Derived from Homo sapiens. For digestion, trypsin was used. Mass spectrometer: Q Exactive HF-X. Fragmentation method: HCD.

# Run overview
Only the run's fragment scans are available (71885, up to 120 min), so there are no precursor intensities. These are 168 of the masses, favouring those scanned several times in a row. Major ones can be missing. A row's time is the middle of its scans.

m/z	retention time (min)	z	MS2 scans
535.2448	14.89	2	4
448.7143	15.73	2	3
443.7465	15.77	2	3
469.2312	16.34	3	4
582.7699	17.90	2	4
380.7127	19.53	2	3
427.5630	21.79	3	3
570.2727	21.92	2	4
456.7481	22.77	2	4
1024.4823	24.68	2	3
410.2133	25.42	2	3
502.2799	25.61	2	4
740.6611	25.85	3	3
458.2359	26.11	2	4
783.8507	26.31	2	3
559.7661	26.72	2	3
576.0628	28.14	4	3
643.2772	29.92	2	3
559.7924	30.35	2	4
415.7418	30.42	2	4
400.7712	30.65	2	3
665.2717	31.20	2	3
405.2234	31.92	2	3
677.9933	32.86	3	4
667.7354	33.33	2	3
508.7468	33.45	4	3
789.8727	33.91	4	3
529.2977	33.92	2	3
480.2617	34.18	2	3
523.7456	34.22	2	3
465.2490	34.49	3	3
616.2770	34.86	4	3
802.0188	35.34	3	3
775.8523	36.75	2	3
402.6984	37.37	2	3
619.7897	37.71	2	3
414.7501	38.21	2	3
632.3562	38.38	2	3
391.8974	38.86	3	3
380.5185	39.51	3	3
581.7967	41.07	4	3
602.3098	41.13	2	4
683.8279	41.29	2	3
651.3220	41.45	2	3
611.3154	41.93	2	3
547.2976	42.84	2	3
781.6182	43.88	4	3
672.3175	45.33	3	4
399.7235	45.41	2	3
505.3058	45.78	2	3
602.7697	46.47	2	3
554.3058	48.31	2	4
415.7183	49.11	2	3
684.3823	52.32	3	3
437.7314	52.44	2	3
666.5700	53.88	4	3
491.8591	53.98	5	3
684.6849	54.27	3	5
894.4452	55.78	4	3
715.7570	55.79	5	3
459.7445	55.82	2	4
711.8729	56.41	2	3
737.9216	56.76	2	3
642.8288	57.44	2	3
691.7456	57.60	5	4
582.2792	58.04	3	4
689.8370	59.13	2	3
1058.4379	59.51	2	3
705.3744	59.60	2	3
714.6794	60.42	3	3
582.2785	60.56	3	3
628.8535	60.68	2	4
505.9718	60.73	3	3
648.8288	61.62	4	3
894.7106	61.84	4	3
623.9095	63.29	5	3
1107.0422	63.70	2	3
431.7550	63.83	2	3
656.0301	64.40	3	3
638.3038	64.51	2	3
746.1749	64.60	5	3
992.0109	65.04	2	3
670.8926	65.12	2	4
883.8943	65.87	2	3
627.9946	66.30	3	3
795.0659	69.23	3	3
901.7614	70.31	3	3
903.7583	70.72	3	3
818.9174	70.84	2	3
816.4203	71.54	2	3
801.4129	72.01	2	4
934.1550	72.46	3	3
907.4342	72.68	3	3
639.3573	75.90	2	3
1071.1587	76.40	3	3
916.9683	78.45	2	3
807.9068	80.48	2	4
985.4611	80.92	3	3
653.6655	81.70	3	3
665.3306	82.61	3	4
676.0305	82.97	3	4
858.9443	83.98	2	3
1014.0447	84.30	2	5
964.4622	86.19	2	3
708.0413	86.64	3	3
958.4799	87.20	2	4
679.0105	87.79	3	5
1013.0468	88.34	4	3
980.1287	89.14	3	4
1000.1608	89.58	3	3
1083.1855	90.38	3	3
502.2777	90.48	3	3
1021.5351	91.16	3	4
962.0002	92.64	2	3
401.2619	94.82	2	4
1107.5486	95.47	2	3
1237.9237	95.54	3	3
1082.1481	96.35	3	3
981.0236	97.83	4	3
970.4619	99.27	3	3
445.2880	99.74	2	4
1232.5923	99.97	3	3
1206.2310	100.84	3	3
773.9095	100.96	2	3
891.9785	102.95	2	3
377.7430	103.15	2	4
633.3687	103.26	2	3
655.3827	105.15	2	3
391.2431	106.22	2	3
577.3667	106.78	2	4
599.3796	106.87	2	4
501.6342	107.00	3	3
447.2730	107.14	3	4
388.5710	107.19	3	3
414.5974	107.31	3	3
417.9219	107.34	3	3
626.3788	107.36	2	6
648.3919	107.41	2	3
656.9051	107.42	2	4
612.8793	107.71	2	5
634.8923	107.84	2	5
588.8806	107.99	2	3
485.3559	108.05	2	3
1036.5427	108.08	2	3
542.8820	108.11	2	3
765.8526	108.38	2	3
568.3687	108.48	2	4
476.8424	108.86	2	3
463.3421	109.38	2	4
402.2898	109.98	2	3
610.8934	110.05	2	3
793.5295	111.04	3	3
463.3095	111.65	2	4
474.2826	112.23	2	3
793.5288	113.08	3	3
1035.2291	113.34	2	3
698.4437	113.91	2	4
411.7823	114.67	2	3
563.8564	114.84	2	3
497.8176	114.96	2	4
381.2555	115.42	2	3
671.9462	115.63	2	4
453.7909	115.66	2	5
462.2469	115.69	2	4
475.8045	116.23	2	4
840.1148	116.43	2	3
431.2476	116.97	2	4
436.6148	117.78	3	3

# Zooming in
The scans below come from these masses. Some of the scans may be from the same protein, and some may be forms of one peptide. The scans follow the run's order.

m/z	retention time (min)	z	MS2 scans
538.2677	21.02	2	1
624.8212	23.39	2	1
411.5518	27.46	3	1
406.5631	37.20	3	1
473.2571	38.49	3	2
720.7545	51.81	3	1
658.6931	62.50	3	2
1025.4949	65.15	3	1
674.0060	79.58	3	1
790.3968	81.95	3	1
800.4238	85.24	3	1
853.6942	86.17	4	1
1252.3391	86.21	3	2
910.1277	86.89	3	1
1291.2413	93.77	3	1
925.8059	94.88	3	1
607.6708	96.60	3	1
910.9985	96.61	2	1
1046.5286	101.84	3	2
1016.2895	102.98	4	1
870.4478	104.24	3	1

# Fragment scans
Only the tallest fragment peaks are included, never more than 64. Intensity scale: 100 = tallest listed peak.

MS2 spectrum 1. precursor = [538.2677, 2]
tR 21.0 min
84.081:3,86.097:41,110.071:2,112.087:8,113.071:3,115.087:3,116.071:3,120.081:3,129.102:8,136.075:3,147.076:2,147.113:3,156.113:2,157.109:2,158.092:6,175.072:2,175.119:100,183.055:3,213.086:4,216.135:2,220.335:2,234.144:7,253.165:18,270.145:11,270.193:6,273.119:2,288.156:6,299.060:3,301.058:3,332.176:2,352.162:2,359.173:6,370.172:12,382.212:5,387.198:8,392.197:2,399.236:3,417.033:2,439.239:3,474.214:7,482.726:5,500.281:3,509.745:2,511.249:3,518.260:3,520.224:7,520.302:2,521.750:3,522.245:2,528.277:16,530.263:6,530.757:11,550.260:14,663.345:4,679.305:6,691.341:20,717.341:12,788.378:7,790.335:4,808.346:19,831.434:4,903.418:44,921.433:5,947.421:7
First choice: SSIAPEEQSK
P(correct): 0.99
Runners-up: -
Source protein: Protein lin-28 homolog B (LIN28B, Q6ZN17)
Matched peaks: 147.113 y1; 234.144 y2; 717.341 y6; 359.173 y6++; 788.378 y7; 175.072 b2; 288.156 b3; 129.102 y1-H2O; 216.135 y2-H2O; 474.214 y4-NH3; 270.145 b3-H2O; 147.076 a2; 84.081 imm. K-NH3; 86.097 imm. L/I

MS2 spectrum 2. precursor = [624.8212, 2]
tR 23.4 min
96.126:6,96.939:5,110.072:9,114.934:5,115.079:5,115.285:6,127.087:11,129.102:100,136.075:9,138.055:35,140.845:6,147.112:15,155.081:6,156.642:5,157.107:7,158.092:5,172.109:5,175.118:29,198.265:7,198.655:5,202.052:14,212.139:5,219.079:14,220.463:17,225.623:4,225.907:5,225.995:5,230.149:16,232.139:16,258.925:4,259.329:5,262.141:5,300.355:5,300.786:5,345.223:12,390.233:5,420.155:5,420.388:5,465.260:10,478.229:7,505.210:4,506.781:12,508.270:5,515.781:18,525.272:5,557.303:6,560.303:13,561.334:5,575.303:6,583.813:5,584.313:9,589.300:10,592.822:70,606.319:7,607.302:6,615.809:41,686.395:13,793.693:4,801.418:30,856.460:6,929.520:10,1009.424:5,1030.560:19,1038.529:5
First choice: AM[+15.9949]TKDNNLLGR
P(correct): 0.99
Runners-up: -
Source protein: Heat shock 70 kDa protein 1A (HSPA1A, P0DMV8) (or a close relative)
Matched peaks: 175.118 y1; 232.139 y2; 345.223 y3; 686.395 y6; 801.418 y7; 929.520 y8; 465.260 y8++; 1030.560 y9; 515.781 y9++; 589.300 y10++; 219.079 b2; 157.107 y1-H2O; 158.092 y1-NH3; 506.781 y9-H2O++; 557.303 y10-CH4SO++; 155.081 b2-CH4SO; 592.822 precursor-CH4SO++; 615.809 precursor-H2O++

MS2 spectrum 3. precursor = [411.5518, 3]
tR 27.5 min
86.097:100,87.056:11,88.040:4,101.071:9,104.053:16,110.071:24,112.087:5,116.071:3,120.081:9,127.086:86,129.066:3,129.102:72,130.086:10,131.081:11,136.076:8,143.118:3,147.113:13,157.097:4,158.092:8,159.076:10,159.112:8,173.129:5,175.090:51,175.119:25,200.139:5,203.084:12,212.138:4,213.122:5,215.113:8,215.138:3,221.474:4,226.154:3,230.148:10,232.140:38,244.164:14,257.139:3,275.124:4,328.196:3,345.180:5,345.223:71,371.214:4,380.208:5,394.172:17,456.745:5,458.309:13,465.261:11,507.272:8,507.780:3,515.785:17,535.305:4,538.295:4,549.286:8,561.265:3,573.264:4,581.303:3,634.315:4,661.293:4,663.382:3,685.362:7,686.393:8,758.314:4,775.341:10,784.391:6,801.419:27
Against scan 2, the neutral mass is about 15.99 Da lighter. Recurring here: that scan's y1, y2, y3, y6, y7, y8++ and y9++. Shifted by that mass, divided by the ion's charge: scan 2's b2 to 203.084, y10++ to 581.303.
First choice: AMTKDNNLLGR
P(correct): 0.99
Runners-up: -
Source protein: Heat shock 70 kDa protein 1A (HSPA1A, P0DMV8) (or a close relative)
Matched peaks: 175.119 y1; 232.140 y2; 345.223 y3; 458.309 y4; 686.393 y6; 801.419 y7; 465.261 y8++; 515.785 y9++; 581.303 y10++; 203.084 b2; 661.293 b6; 775.341 b7; 158.092 y1-NH3; 215.113 y2-NH3; 328.196 y3-NH3; 784.391 y7-NH3; 456.745 y8-NH3++; 507.272 y9-NH3++; 758.314 b7-NH3; 175.090 a2; 212.138 int. TK-H2O; 230.148 int. TK; 86.097 imm. L/I; 87.056 imm. N; 88.040 imm. D; 104.053 imm. M; 112.087 imm. R-NH3

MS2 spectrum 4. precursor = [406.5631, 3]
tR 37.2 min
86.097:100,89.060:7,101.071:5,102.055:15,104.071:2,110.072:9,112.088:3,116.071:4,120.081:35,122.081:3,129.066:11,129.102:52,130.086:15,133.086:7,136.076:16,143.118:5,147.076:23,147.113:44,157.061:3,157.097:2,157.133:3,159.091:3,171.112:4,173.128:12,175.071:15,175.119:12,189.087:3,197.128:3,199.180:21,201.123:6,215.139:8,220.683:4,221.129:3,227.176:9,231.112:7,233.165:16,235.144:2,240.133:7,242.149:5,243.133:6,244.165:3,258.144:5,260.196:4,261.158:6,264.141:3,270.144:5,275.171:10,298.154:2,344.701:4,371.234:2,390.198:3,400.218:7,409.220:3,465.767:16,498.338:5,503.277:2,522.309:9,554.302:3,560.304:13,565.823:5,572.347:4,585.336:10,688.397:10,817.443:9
First choice: SSLLEKGLDGAK
P(correct): 0.99
Runners-up: -
Source protein: Dermcidin (DCD, P81605), a common contaminant
Matched peaks: 147.113 y1; 275.171 y3; 390.198 y4; 503.277 y5; 560.304 y6; 688.397 y7; 344.701 y7++; 817.443 y8; 409.220 y8++; 465.767 y9++; 522.309 y10++; 565.823 y11++; 175.071 b2; 129.102 y1-H2O; 130.086 y1-NH3; 201.123 y2-NH3; 258.144 y3-NH3; 400.218 y8-H2O++; 157.061 b2-H2O; 270.144 b3-H2O; 147.076 a2; 101.071 int. GA-CO; 129.066 int. GA; 143.118 int. GL-CO; 171.112 int. GL; 199.180 int. LL-CO; 215.139 int. LE-CO; 227.176 int. LL; 243.133 int. LE; 86.097 imm. L/I; 102.055 imm. E

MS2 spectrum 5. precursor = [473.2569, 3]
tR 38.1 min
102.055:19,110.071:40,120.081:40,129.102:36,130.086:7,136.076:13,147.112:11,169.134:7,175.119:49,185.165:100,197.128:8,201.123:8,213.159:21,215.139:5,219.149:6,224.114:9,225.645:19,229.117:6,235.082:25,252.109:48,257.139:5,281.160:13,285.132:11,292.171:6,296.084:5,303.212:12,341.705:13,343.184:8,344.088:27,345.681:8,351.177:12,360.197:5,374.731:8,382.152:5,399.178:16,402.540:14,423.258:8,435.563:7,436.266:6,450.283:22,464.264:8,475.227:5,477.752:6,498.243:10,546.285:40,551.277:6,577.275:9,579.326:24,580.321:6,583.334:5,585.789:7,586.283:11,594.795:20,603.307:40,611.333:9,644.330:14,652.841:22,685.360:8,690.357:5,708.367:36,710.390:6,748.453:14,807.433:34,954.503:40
First choice: LVNHFVEEFKR
P(correct): 0.99
Runners-up: -
Source protein: Heat shock 70 kDa protein 1A (HSPA1A, P0DMV8)
Matched peaks: 175.119 y1; 303.212 y2; 450.283 y3; 225.645 y3++; 579.326 y4; 708.367 y5; 807.433 y6; 954.503 y7; 477.752 y7++; 546.285 y8++; 603.307 y9++; 402.540 y9+++; 652.841 y10++; 435.563 y10+++; 213.159 b2; 464.264 b4; 611.333 b5; 281.160 y4-H2O++; 690.357 y5-H2O; 345.681 y5-H2O++; 594.795 y9-NH3++; 644.330 y10-NH3++; 185.165 a2; 436.266 a4; 583.334 a5; 201.123 int. VE-CO; 224.114 int. NH-CO; 229.117 int. VE; 252.109 int. NH; 257.139 int. HF-CO; 285.132 int. HF; 351.177 int. VNH; 399.178 int. NHF; 498.243 int. VNHF; 102.055 imm. E; 110.071 imm. H; 120.081 imm. F

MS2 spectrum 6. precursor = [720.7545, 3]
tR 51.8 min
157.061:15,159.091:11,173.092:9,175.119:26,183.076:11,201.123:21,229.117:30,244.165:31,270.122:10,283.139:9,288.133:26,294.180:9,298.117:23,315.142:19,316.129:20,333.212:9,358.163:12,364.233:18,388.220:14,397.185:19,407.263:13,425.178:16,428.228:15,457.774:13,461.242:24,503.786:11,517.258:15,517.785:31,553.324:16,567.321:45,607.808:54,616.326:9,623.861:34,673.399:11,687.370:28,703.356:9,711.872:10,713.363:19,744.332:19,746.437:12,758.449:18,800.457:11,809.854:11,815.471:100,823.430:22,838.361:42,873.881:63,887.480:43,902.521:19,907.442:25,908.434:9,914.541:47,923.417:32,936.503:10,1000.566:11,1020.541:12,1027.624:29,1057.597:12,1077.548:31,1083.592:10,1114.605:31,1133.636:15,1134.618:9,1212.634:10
First choice: LDKAQIHDLVLVGGSTRIPK
P(correct): 0.99
Runners-up: -
Source protein: Heat shock 70 kDa protein 1A (HSPA1A, P0DMV8)
Matched peaks: 244.165 y2; 758.449 y7; 815.471 y8; 914.541 y9; 457.774 y9++; 1027.624 y10; 746.437 y14++; 229.117 b2; 461.242 b8++; 517.785 b9++; 1133.636 b10; 567.321 b10++; 623.861 b11++; 673.399 b12++; 201.123 a2

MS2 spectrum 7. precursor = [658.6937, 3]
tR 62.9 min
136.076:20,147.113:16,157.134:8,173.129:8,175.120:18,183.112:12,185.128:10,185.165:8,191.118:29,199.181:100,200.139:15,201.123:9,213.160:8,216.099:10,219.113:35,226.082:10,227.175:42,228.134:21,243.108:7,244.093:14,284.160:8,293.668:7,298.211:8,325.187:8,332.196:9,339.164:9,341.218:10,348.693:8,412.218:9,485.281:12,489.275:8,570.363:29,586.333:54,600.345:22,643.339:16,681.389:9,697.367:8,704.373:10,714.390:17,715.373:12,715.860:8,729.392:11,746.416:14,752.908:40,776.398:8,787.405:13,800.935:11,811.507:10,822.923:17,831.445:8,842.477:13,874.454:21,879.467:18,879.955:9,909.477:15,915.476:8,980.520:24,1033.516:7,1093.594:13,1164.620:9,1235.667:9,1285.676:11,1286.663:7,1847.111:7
First choice: IINEPTAAAIAYGLDRTGK
P(correct): 0.99
Runners-up: -
Source protein: Heat shock 70 kDa protein 1A (HSPA1A, P0DMV8)
Matched peaks: 147.113 y1; 746.416 y7; 909.477 y8; 980.520 y9; 1093.594 y10; 1164.620 y11; 1235.667 y12; 704.373 y14++; 752.908 y15++; 874.454 y17++; 227.175 b2; 341.218 b3; 1285.676 b13; 729.392 y7-NH3; 199.181 a2; 412.218 int. PTAAA; 136.076 imm. Y

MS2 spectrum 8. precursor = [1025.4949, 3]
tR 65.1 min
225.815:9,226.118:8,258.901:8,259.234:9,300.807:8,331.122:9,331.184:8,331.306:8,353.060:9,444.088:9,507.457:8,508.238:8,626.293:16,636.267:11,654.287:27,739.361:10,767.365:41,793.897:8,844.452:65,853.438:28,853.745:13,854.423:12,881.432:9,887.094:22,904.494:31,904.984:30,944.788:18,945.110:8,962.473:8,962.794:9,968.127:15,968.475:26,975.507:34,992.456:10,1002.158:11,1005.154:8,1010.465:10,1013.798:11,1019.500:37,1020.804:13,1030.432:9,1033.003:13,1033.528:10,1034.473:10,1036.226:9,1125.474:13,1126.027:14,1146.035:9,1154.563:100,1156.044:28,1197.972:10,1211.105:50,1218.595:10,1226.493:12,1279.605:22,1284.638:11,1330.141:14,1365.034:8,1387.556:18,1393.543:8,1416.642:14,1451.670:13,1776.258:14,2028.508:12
First choice: ATAGDTHLGGEDFDNRLVNHFVEEFKR
P(correct): 0.90
Runners-up: -
Source protein: Heat shock 70 kDa protein 1A (HSPA1A, P0DMV8)
Matched peaks: 844.452 y13++; 975.507 y15++; 1033.003 y16++; 1126.027 y18++; 1154.563 y19++; 1211.105 y20++; 1279.605 y21++; 1330.141 y22++; 1451.670 y25++; 968.127 y25+++; 654.287 b7; 767.365 b8; 1010.465 b11; 1125.474 b12; 1387.556 b14; 992.456 b19++; 1146.035 y19-NH3++; 226.118 b3-H2O; 636.267 b7-H2O; 1019.500 precursor-H2O+++

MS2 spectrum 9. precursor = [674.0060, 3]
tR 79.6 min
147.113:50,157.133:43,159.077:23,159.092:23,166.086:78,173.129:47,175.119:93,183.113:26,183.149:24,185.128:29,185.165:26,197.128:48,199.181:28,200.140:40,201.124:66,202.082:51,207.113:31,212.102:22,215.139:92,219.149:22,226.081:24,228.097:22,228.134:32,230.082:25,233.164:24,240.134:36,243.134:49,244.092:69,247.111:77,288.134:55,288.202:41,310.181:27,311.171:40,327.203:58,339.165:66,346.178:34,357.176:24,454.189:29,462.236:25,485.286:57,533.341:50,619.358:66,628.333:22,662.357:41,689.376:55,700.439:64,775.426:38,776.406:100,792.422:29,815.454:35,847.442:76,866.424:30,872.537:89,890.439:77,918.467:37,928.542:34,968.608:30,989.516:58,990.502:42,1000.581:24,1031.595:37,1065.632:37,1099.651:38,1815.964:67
First choice: unidentified

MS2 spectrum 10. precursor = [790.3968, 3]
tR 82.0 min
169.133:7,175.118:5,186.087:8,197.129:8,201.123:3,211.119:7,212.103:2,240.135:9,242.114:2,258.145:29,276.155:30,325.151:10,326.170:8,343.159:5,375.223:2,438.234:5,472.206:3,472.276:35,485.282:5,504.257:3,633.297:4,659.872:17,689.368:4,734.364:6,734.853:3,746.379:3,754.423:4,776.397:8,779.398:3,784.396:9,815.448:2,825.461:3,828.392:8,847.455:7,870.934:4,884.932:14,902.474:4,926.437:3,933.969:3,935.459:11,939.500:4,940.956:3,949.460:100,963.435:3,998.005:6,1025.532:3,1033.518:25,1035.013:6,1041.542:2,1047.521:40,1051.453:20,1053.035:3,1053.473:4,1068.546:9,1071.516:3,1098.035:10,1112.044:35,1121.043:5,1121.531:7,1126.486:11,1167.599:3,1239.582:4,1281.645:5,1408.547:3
First choice: ARFEELCSDLFRSTLEPVEK
P(correct): 0.99
Runners-up: -
Source protein: Heat shock 70 kDa protein 1A (HSPA1A, P0DMV8) (or a close relative)
Matched peaks: 276.155 y2; 375.223 y3; 472.276 y4; 815.448 y7; 902.474 y8; 659.872 y11++; 1071.516 y18++; 504.257 b4; 633.297 b5; 746.379 b6; 1051.453 b9; 734.364 b12++; 828.392 b14++; 884.932 b15++; 949.460 b16++; 1047.521 b18++; 1112.044 b19++; 258.145 y2-H2O; 1041.542 y9-NH3; 211.119 b2-NH3; 940.956 b16-NH3++; 784.396 precursor-H2O+++; 169.133 int. PV-CO; 197.129 int. PV; 326.170 int. EPV

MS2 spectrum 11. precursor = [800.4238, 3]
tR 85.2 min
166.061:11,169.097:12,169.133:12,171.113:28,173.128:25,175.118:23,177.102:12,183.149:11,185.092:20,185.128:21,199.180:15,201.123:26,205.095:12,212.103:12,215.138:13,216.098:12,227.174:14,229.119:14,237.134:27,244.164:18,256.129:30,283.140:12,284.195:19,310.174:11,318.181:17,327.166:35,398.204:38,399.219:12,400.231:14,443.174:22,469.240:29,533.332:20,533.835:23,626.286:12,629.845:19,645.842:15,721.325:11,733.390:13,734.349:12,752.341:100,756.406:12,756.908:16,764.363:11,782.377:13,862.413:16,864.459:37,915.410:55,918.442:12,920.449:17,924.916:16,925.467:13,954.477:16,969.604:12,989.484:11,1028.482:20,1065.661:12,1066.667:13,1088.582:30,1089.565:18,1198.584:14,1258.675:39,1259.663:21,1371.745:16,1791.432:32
First choice: ALVDQRELYLGLLYPTEDYK
P(correct): 0.99
Runners-up: -
Source protein: Trafficking protein particle complex subunit 2-like protein (TRAPPC2L, Q9UL33)
Matched peaks: 310.174 y2; 752.341 y6; 915.410 y7; 1028.482 y8; 1198.584 y10; 185.128 b2; 284.195 b3; 399.219 b4; 1088.582 b9; 1258.675 b11; 629.845 b11++; 1371.745 b12; 734.349 y6-H2O; 398.204 b7-NH3++; 864.459 b15-NH3++; 443.174 int. PTED

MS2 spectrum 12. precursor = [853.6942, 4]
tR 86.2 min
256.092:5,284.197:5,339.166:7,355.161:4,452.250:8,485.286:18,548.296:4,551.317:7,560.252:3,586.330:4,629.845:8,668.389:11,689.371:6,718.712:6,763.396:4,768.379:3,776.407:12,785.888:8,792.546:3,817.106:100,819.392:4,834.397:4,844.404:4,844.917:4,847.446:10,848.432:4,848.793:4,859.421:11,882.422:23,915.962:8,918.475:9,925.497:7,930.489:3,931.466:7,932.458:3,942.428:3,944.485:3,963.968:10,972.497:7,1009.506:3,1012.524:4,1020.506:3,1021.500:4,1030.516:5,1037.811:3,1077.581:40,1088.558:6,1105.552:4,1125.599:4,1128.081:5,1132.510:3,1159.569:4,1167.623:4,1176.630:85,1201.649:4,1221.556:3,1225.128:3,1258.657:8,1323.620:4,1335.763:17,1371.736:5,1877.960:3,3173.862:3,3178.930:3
First choice: ALVDQRELYLGLLYPTEDYKVYGYVTNSK with an M+1 precursor
P(correct): 0.90
Runners-up: -
Source protein: Trafficking protein particle complex subunit 2-like protein (TRAPPC2L, Q9UL33)
Matched peaks: 548.296 y5; 768.379 y7; 931.466 y8; 1030.516 y9; 882.422 y15++; 963.968 y16++; 1020.506 y17++; 1105.552 y19++; 284.197 b3; 925.497 b8; 1088.558 b9; 1201.649 b10; 1258.657 b11; 629.845 b11++; 1371.736 b12; 1012.524 y9-H2O

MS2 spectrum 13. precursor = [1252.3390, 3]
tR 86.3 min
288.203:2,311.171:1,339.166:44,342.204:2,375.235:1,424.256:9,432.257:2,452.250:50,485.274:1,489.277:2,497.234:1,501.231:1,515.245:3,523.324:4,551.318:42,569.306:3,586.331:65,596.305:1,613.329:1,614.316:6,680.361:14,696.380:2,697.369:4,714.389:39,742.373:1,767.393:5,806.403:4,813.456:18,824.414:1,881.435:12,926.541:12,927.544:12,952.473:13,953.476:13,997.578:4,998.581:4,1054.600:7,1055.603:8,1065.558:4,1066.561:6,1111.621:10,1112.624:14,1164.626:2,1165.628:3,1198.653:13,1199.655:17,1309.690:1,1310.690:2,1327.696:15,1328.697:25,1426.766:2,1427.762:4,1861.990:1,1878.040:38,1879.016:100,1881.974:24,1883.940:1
First choice: no peptide assigned

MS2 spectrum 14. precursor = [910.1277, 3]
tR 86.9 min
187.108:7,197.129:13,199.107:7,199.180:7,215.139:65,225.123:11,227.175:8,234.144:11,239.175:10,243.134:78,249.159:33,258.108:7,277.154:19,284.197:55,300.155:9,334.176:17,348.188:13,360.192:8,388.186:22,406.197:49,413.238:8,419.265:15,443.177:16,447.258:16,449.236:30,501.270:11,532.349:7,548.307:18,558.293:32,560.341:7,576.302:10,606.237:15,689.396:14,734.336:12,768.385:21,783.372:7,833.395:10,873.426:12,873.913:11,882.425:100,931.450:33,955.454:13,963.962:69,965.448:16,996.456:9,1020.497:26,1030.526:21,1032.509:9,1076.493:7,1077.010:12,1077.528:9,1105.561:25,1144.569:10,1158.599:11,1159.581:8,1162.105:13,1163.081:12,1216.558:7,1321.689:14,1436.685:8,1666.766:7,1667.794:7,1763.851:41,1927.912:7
First choice: ELYLGLLYPTEDYKVYGYVTNSK
P(correct): 0.99
Runners-up: -
Source protein: Trafficking protein particle complex subunit 2-like protein (TRAPPC2L, Q9UL33)
Matched peaks: 234.144 y2; 348.188 y3; 449.236 y4; 225.123 y4++; 548.307 y5; 768.385 y7; 931.450 y8; 1030.526 y9; 1158.599 y10; 1321.689 y11; 1436.685 y12; 783.372 y13++; 1666.766 y14; 1763.851 y15; 882.425 y15++; 963.962 y16++; 1020.497 y17++; 1105.561 y19++; 1162.105 y20++; 243.134 b2; 406.197 b3; 576.302 b5; 689.396 b6; 873.426 y15-H2O++; 873.913 y15-NH3++; 955.454 y16-NH3++; 388.186 b3-H2O; 501.270 b4-H2O; 558.293 b5-H2O; 215.139 a2; 199.107 int. PT; 199.180 int. LL-CO; 227.175 int. LL; 249.159 int. LY-CO; 277.154 int. LY; 284.197 int. LGL; 334.176 int. YLG; 443.177 int. PTED; 447.258 int. LYLG; 606.237 int. PTEDY; 734.336 int. PTEDYK

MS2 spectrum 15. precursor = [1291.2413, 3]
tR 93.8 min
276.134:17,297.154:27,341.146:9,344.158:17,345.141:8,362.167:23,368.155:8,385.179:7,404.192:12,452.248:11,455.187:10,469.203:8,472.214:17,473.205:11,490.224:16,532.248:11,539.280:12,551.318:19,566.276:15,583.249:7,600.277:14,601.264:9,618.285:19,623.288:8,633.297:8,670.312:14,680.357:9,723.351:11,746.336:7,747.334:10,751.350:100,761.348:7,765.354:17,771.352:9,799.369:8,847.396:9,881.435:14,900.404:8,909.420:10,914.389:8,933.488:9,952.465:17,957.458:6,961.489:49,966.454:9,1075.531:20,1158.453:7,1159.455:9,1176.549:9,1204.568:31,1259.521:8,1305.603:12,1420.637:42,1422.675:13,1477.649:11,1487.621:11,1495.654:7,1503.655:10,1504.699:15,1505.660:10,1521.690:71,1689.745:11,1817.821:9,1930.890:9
First choice: unknown

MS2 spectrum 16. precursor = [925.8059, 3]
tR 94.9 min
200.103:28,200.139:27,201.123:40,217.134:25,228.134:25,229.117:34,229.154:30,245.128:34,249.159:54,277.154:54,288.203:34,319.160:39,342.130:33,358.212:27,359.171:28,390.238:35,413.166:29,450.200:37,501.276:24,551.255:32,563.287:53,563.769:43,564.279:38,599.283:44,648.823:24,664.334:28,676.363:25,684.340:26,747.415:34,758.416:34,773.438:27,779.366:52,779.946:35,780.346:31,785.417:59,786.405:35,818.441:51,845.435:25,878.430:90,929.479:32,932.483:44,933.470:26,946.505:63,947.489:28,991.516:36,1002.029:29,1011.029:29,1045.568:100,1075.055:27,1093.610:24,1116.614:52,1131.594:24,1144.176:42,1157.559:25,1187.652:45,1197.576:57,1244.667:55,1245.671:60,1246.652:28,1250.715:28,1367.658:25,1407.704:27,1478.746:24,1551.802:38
First choice: DLNKSINPDEAVAYGAAVQAAILMGDK with an M+1 precursor
P(correct): 0.99
Runners-up: -
Source protein: Heat shock 70 kDa protein 1A (HSPA1A, P0DMV8) (or a close relative)
Matched peaks: 319.160 y3; 450.200 y4; 563.287 y5; 676.363 y6; 747.415 y7; 818.441 y8; 946.505 y9; 1045.568 y10; 1116.614 y11; 1187.652 y12; 1244.667 y13; 1407.704 y14; 1478.746 y15; 229.117 b2; 785.417 b7; 563.769 b10++; 1197.576 b11; 599.283 b11++; 648.823 b12++; 1367.658 b13; 684.340 b13++; 929.479 y9-NH3; 201.123 a2; 200.103 int. QA; 200.139 int. LN-CO; 228.134 int. LN; 342.130 int. PDE; 358.212 int. ILM; 413.166 int. PDEA; 1245.671 y13 13C

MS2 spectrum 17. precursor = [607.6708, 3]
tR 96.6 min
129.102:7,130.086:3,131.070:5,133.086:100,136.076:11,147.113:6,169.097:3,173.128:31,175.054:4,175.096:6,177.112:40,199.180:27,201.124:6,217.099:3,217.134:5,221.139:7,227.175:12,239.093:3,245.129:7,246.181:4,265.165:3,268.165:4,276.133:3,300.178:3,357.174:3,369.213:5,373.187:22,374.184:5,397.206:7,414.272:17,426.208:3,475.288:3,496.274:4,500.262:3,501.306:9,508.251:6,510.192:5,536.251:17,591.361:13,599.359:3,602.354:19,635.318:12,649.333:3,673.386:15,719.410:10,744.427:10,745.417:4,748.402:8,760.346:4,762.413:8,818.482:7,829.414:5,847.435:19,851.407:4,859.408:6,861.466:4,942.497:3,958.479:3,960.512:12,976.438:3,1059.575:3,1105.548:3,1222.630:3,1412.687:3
First choice: ILPFQYVLCAATSPAVK
P(correct): 0.99
Runners-up: -
Source protein: Alpha-globin transcription factor CP2 (TFCP2, Q12800)
Matched peaks: 147.113 y1; 246.181 y2; 414.272 y4; 501.306 y5; 602.354 y6; 673.386 y7; 744.427 y8; 847.435 y9; 960.512 y10; 1059.575 y11; 1222.630 y12; 227.175 b2; 599.359 b5; 762.413 b6; 129.102 y1-H2O; 130.086 y1-NH3; 829.414 y9-H2O; 942.497 y10-H2O; 199.180 a2; 268.165 int. PAV; 357.174 int. ATSP; 373.187 int. PFQ; 536.251 int. PFQY; 635.318 int. PFQYV; 748.402 int. PFQYVL; 136.076 imm. Y

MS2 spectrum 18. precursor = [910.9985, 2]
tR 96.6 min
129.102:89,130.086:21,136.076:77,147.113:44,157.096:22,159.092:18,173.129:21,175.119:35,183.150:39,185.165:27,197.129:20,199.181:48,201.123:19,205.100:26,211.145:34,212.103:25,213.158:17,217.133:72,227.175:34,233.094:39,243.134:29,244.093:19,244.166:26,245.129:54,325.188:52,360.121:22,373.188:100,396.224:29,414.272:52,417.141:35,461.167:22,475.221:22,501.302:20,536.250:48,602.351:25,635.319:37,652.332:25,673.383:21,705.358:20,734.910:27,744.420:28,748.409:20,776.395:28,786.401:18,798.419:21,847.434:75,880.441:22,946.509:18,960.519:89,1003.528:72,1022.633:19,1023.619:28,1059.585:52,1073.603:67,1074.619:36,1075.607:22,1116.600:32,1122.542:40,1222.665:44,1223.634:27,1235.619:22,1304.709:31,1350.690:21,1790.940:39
Same neutral mass as scan 17, in a different charge state and at about the same time. Shared peaks include that scan's y4, y5, y6, y7, y8, y9, y10 and y11.
First choice: ILPFQYVLCAATSPAVK
P(correct): 0.99
Runners-up: -
Source protein: Alpha-globin transcription factor CP2 (TFCP2, Q12800)
Matched peaks: 147.113 y1; 414.272 y4; 501.302 y5; 602.351 y6; 673.383 y7; 744.420 y8; 847.434 y9; 960.519 y10; 1059.585 y11; 227.175 b2; 129.102 y1-H2O; 130.086 y1-NH3; 199.181 a2; 373.188 int. PFQ; 536.250 int. PFQY; 635.319 int. PFQYV; 136.076 imm. Y
Likely interfering peptide: TMLELLNQLDGFEATK/2 at m/z 911.97, with 233.094 b2; 475.221 b4; 652.332 y6; 880.441 y8; 1122.542 y10; 1235.619 y11

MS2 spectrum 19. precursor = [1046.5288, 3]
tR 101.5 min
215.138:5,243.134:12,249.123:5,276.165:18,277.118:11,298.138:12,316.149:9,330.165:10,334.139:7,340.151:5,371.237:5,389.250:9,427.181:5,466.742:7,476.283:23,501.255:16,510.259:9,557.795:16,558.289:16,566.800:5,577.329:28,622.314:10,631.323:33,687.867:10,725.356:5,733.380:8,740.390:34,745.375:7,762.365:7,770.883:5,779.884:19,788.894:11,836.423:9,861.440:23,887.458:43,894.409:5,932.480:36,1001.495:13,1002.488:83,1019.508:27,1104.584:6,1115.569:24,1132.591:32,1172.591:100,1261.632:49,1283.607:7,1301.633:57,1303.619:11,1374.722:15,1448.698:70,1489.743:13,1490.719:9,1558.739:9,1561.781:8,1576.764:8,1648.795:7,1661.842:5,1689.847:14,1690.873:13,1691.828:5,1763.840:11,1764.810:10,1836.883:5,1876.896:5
First choice: RTLSSSTQASLEIDSLFEGIDFYTSITR
P(correct): 0.99
Runners-up: -
Source protein: Heat shock 70 kDa protein 1A (HSPA1A, P0DMV8)
Matched peaks: 276.165 y2; 389.250 y3; 476.283 y4; 577.329 y5; 740.390 y6; 887.458 y7; 1002.488 y8; 1115.569 y9; 558.289 y9++; 1172.591 y10; 1301.633 y11; 1448.698 y12; 1561.781 y13; 1763.840 y15; 371.237 b3; 733.380 b7; 861.440 b8; 932.480 b9; 466.742 b9++; 1019.508 b10; 510.259 b10++; 1132.591 b11; 566.800 b11++; 1261.632 b12; 631.323 b12++; 1374.722 b13; 687.867 b13++; 1489.743 b14; 745.375 b14++; 1576.764 b15; 788.894 b15++; 1689.847 b16; 1001.495 b10-H2O; 501.255 b10-H2O++; 557.795 b11-H2O++; 622.314 b12-H2O++; 779.884 b15-H2O++; 836.423 b16-H2O++; 215.138 int. TL; 243.134 int. LE; 249.123 int. FE-CO; 277.118 int. FE; 298.138 int. IDS-H2O; 316.149 int. IDS; 330.165 int. SLE; 334.139 int. FEG

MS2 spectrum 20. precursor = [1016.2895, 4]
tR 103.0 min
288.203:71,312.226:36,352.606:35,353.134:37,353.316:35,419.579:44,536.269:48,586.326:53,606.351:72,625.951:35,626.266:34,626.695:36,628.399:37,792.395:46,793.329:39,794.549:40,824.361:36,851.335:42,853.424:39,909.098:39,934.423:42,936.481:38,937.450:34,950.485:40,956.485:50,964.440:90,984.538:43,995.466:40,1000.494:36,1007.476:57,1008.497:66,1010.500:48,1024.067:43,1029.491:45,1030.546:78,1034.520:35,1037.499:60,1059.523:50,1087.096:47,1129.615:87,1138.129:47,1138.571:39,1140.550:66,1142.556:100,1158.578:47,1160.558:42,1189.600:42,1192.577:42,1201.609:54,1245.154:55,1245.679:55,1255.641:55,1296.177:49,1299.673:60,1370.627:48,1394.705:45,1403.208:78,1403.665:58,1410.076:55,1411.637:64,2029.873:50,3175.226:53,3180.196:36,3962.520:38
First choice: TLRVEEVEDAISQTSQTLQLLIEHDPVSQRLDQLR with an M+2 precursor
P(correct): 0.60
Runners-up: something unlisted - 0.40
Source protein: LIM domain kinase 2 (LIMK2, P53671), if the peptide is right
Matched peaks: 288.203 y2; 606.351 y10++; 1030.546 y17++; 1087.096 y18++; 1245.154 y21++; 1403.208 y24++; 956.485 b8; 536.269 b9++; 1142.556 b10; 1255.641 b11; 950.485 b25+++; 1394.705 y24-NH3++

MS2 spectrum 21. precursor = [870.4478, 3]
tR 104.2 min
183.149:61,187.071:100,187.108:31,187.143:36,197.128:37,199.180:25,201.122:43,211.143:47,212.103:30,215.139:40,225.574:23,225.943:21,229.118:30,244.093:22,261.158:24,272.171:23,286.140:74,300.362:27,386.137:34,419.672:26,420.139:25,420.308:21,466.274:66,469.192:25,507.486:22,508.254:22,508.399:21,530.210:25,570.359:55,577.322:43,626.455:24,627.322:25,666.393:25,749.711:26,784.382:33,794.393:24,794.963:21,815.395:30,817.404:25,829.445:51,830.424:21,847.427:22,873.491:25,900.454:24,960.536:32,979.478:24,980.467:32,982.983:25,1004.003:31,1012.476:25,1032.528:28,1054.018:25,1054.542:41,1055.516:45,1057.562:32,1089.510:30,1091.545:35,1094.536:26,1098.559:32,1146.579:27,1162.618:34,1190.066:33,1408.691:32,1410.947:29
First choice: DAVEDLESVGKGAVHDVKDVLDSVL
P(correct): 0.90
Runners-up: -
Source protein: Dermcidin (DCD, P81605), a common contaminant
Matched peaks: 1162.618 y22++; 187.071 b2; 286.140 b3; 530.210 b5; 982.983 b19++; 1032.528 b20++; 1146.579 b22++; 1190.066 b23++

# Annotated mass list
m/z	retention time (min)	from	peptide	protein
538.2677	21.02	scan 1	SSIAPEEQSK	LIN28B
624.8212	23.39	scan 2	AM[+15.9949]TKDNNLLGR	HSPA1A (or a close relative)
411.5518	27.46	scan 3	AMTKDNNLLGR	HSPA1A (or a close relative)
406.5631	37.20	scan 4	SSLLEKGLDGAK	DCD, a contaminant
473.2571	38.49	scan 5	LVNHFVEEFKR	HSPA1A
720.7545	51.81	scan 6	LDKAQIHDLVLVGGSTRIPK	HSPA1A
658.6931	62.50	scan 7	IINEPTAAAIAYGLDRTGK	HSPA1A
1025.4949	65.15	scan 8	ATAGDTHLGGEDFDNRLVNHFVEEFKR	HSPA1A
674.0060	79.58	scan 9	unassigned	-
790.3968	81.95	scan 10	ARFEELCSDLFRSTLEPVEK	HSPA1A (or a close relative)
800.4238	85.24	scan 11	ALVDQRELYLGLLYPTEDYK	TRAPPC2L
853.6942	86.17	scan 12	ALVDQRELYLGLLYPTEDYKVYGYVTNSK with an M+1 precursor	TRAPPC2L
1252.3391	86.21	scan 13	unassigned	-
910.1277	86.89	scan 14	ELYLGLLYPTEDYKVYGYVTNSK	TRAPPC2L
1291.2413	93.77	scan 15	unassigned	-
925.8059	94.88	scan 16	DLNKSINPDEAVAYGAAVQAAILMGDK with an M+1 precursor	HSPA1A (or a close relative)
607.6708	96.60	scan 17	ILPFQYVLCAATSPAVK	TFCP2
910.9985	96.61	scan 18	ILPFQYVLCAATSPAVK	TFCP2
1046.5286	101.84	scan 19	RTLSSSTQASLEIDSLFEGIDFYTSITR	HSPA1A
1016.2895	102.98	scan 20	TLRVEEVEDAISQTSQTLQLLIEHDPVSQRLDQLR with an M+2 precursor (uncertain)	LIMK2, if the peptide is right
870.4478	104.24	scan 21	DAVEDLESVGKGAVHDVKDVLDSVL	DCD, a contaminant

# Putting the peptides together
- Scans 2, 3, 5, 6, 7, 8, 10, 16 and 19: 8 peptides of Heat shock 70 kDa protein 1A (HSPA1A, P0DMV8). These scans cover residues 172-190, 221-247, 272-319, 326-345, 358-384 and 448-458 of its 641 residues. 3 of the peptides could also come from a close relative.
- Scans 4 and 21: 2 peptides of Dermcidin (DCD, P81605), a common contaminant. These scans cover residues 63-74 and 86-110 of its 110 residues.
- Scans 11, 12 and 14: 3 peptides of Trafficking protein particle complex subunit 2-like protein (TRAPPC2L, Q9UL33). These scans cover residues 49-77 of its 140 residues.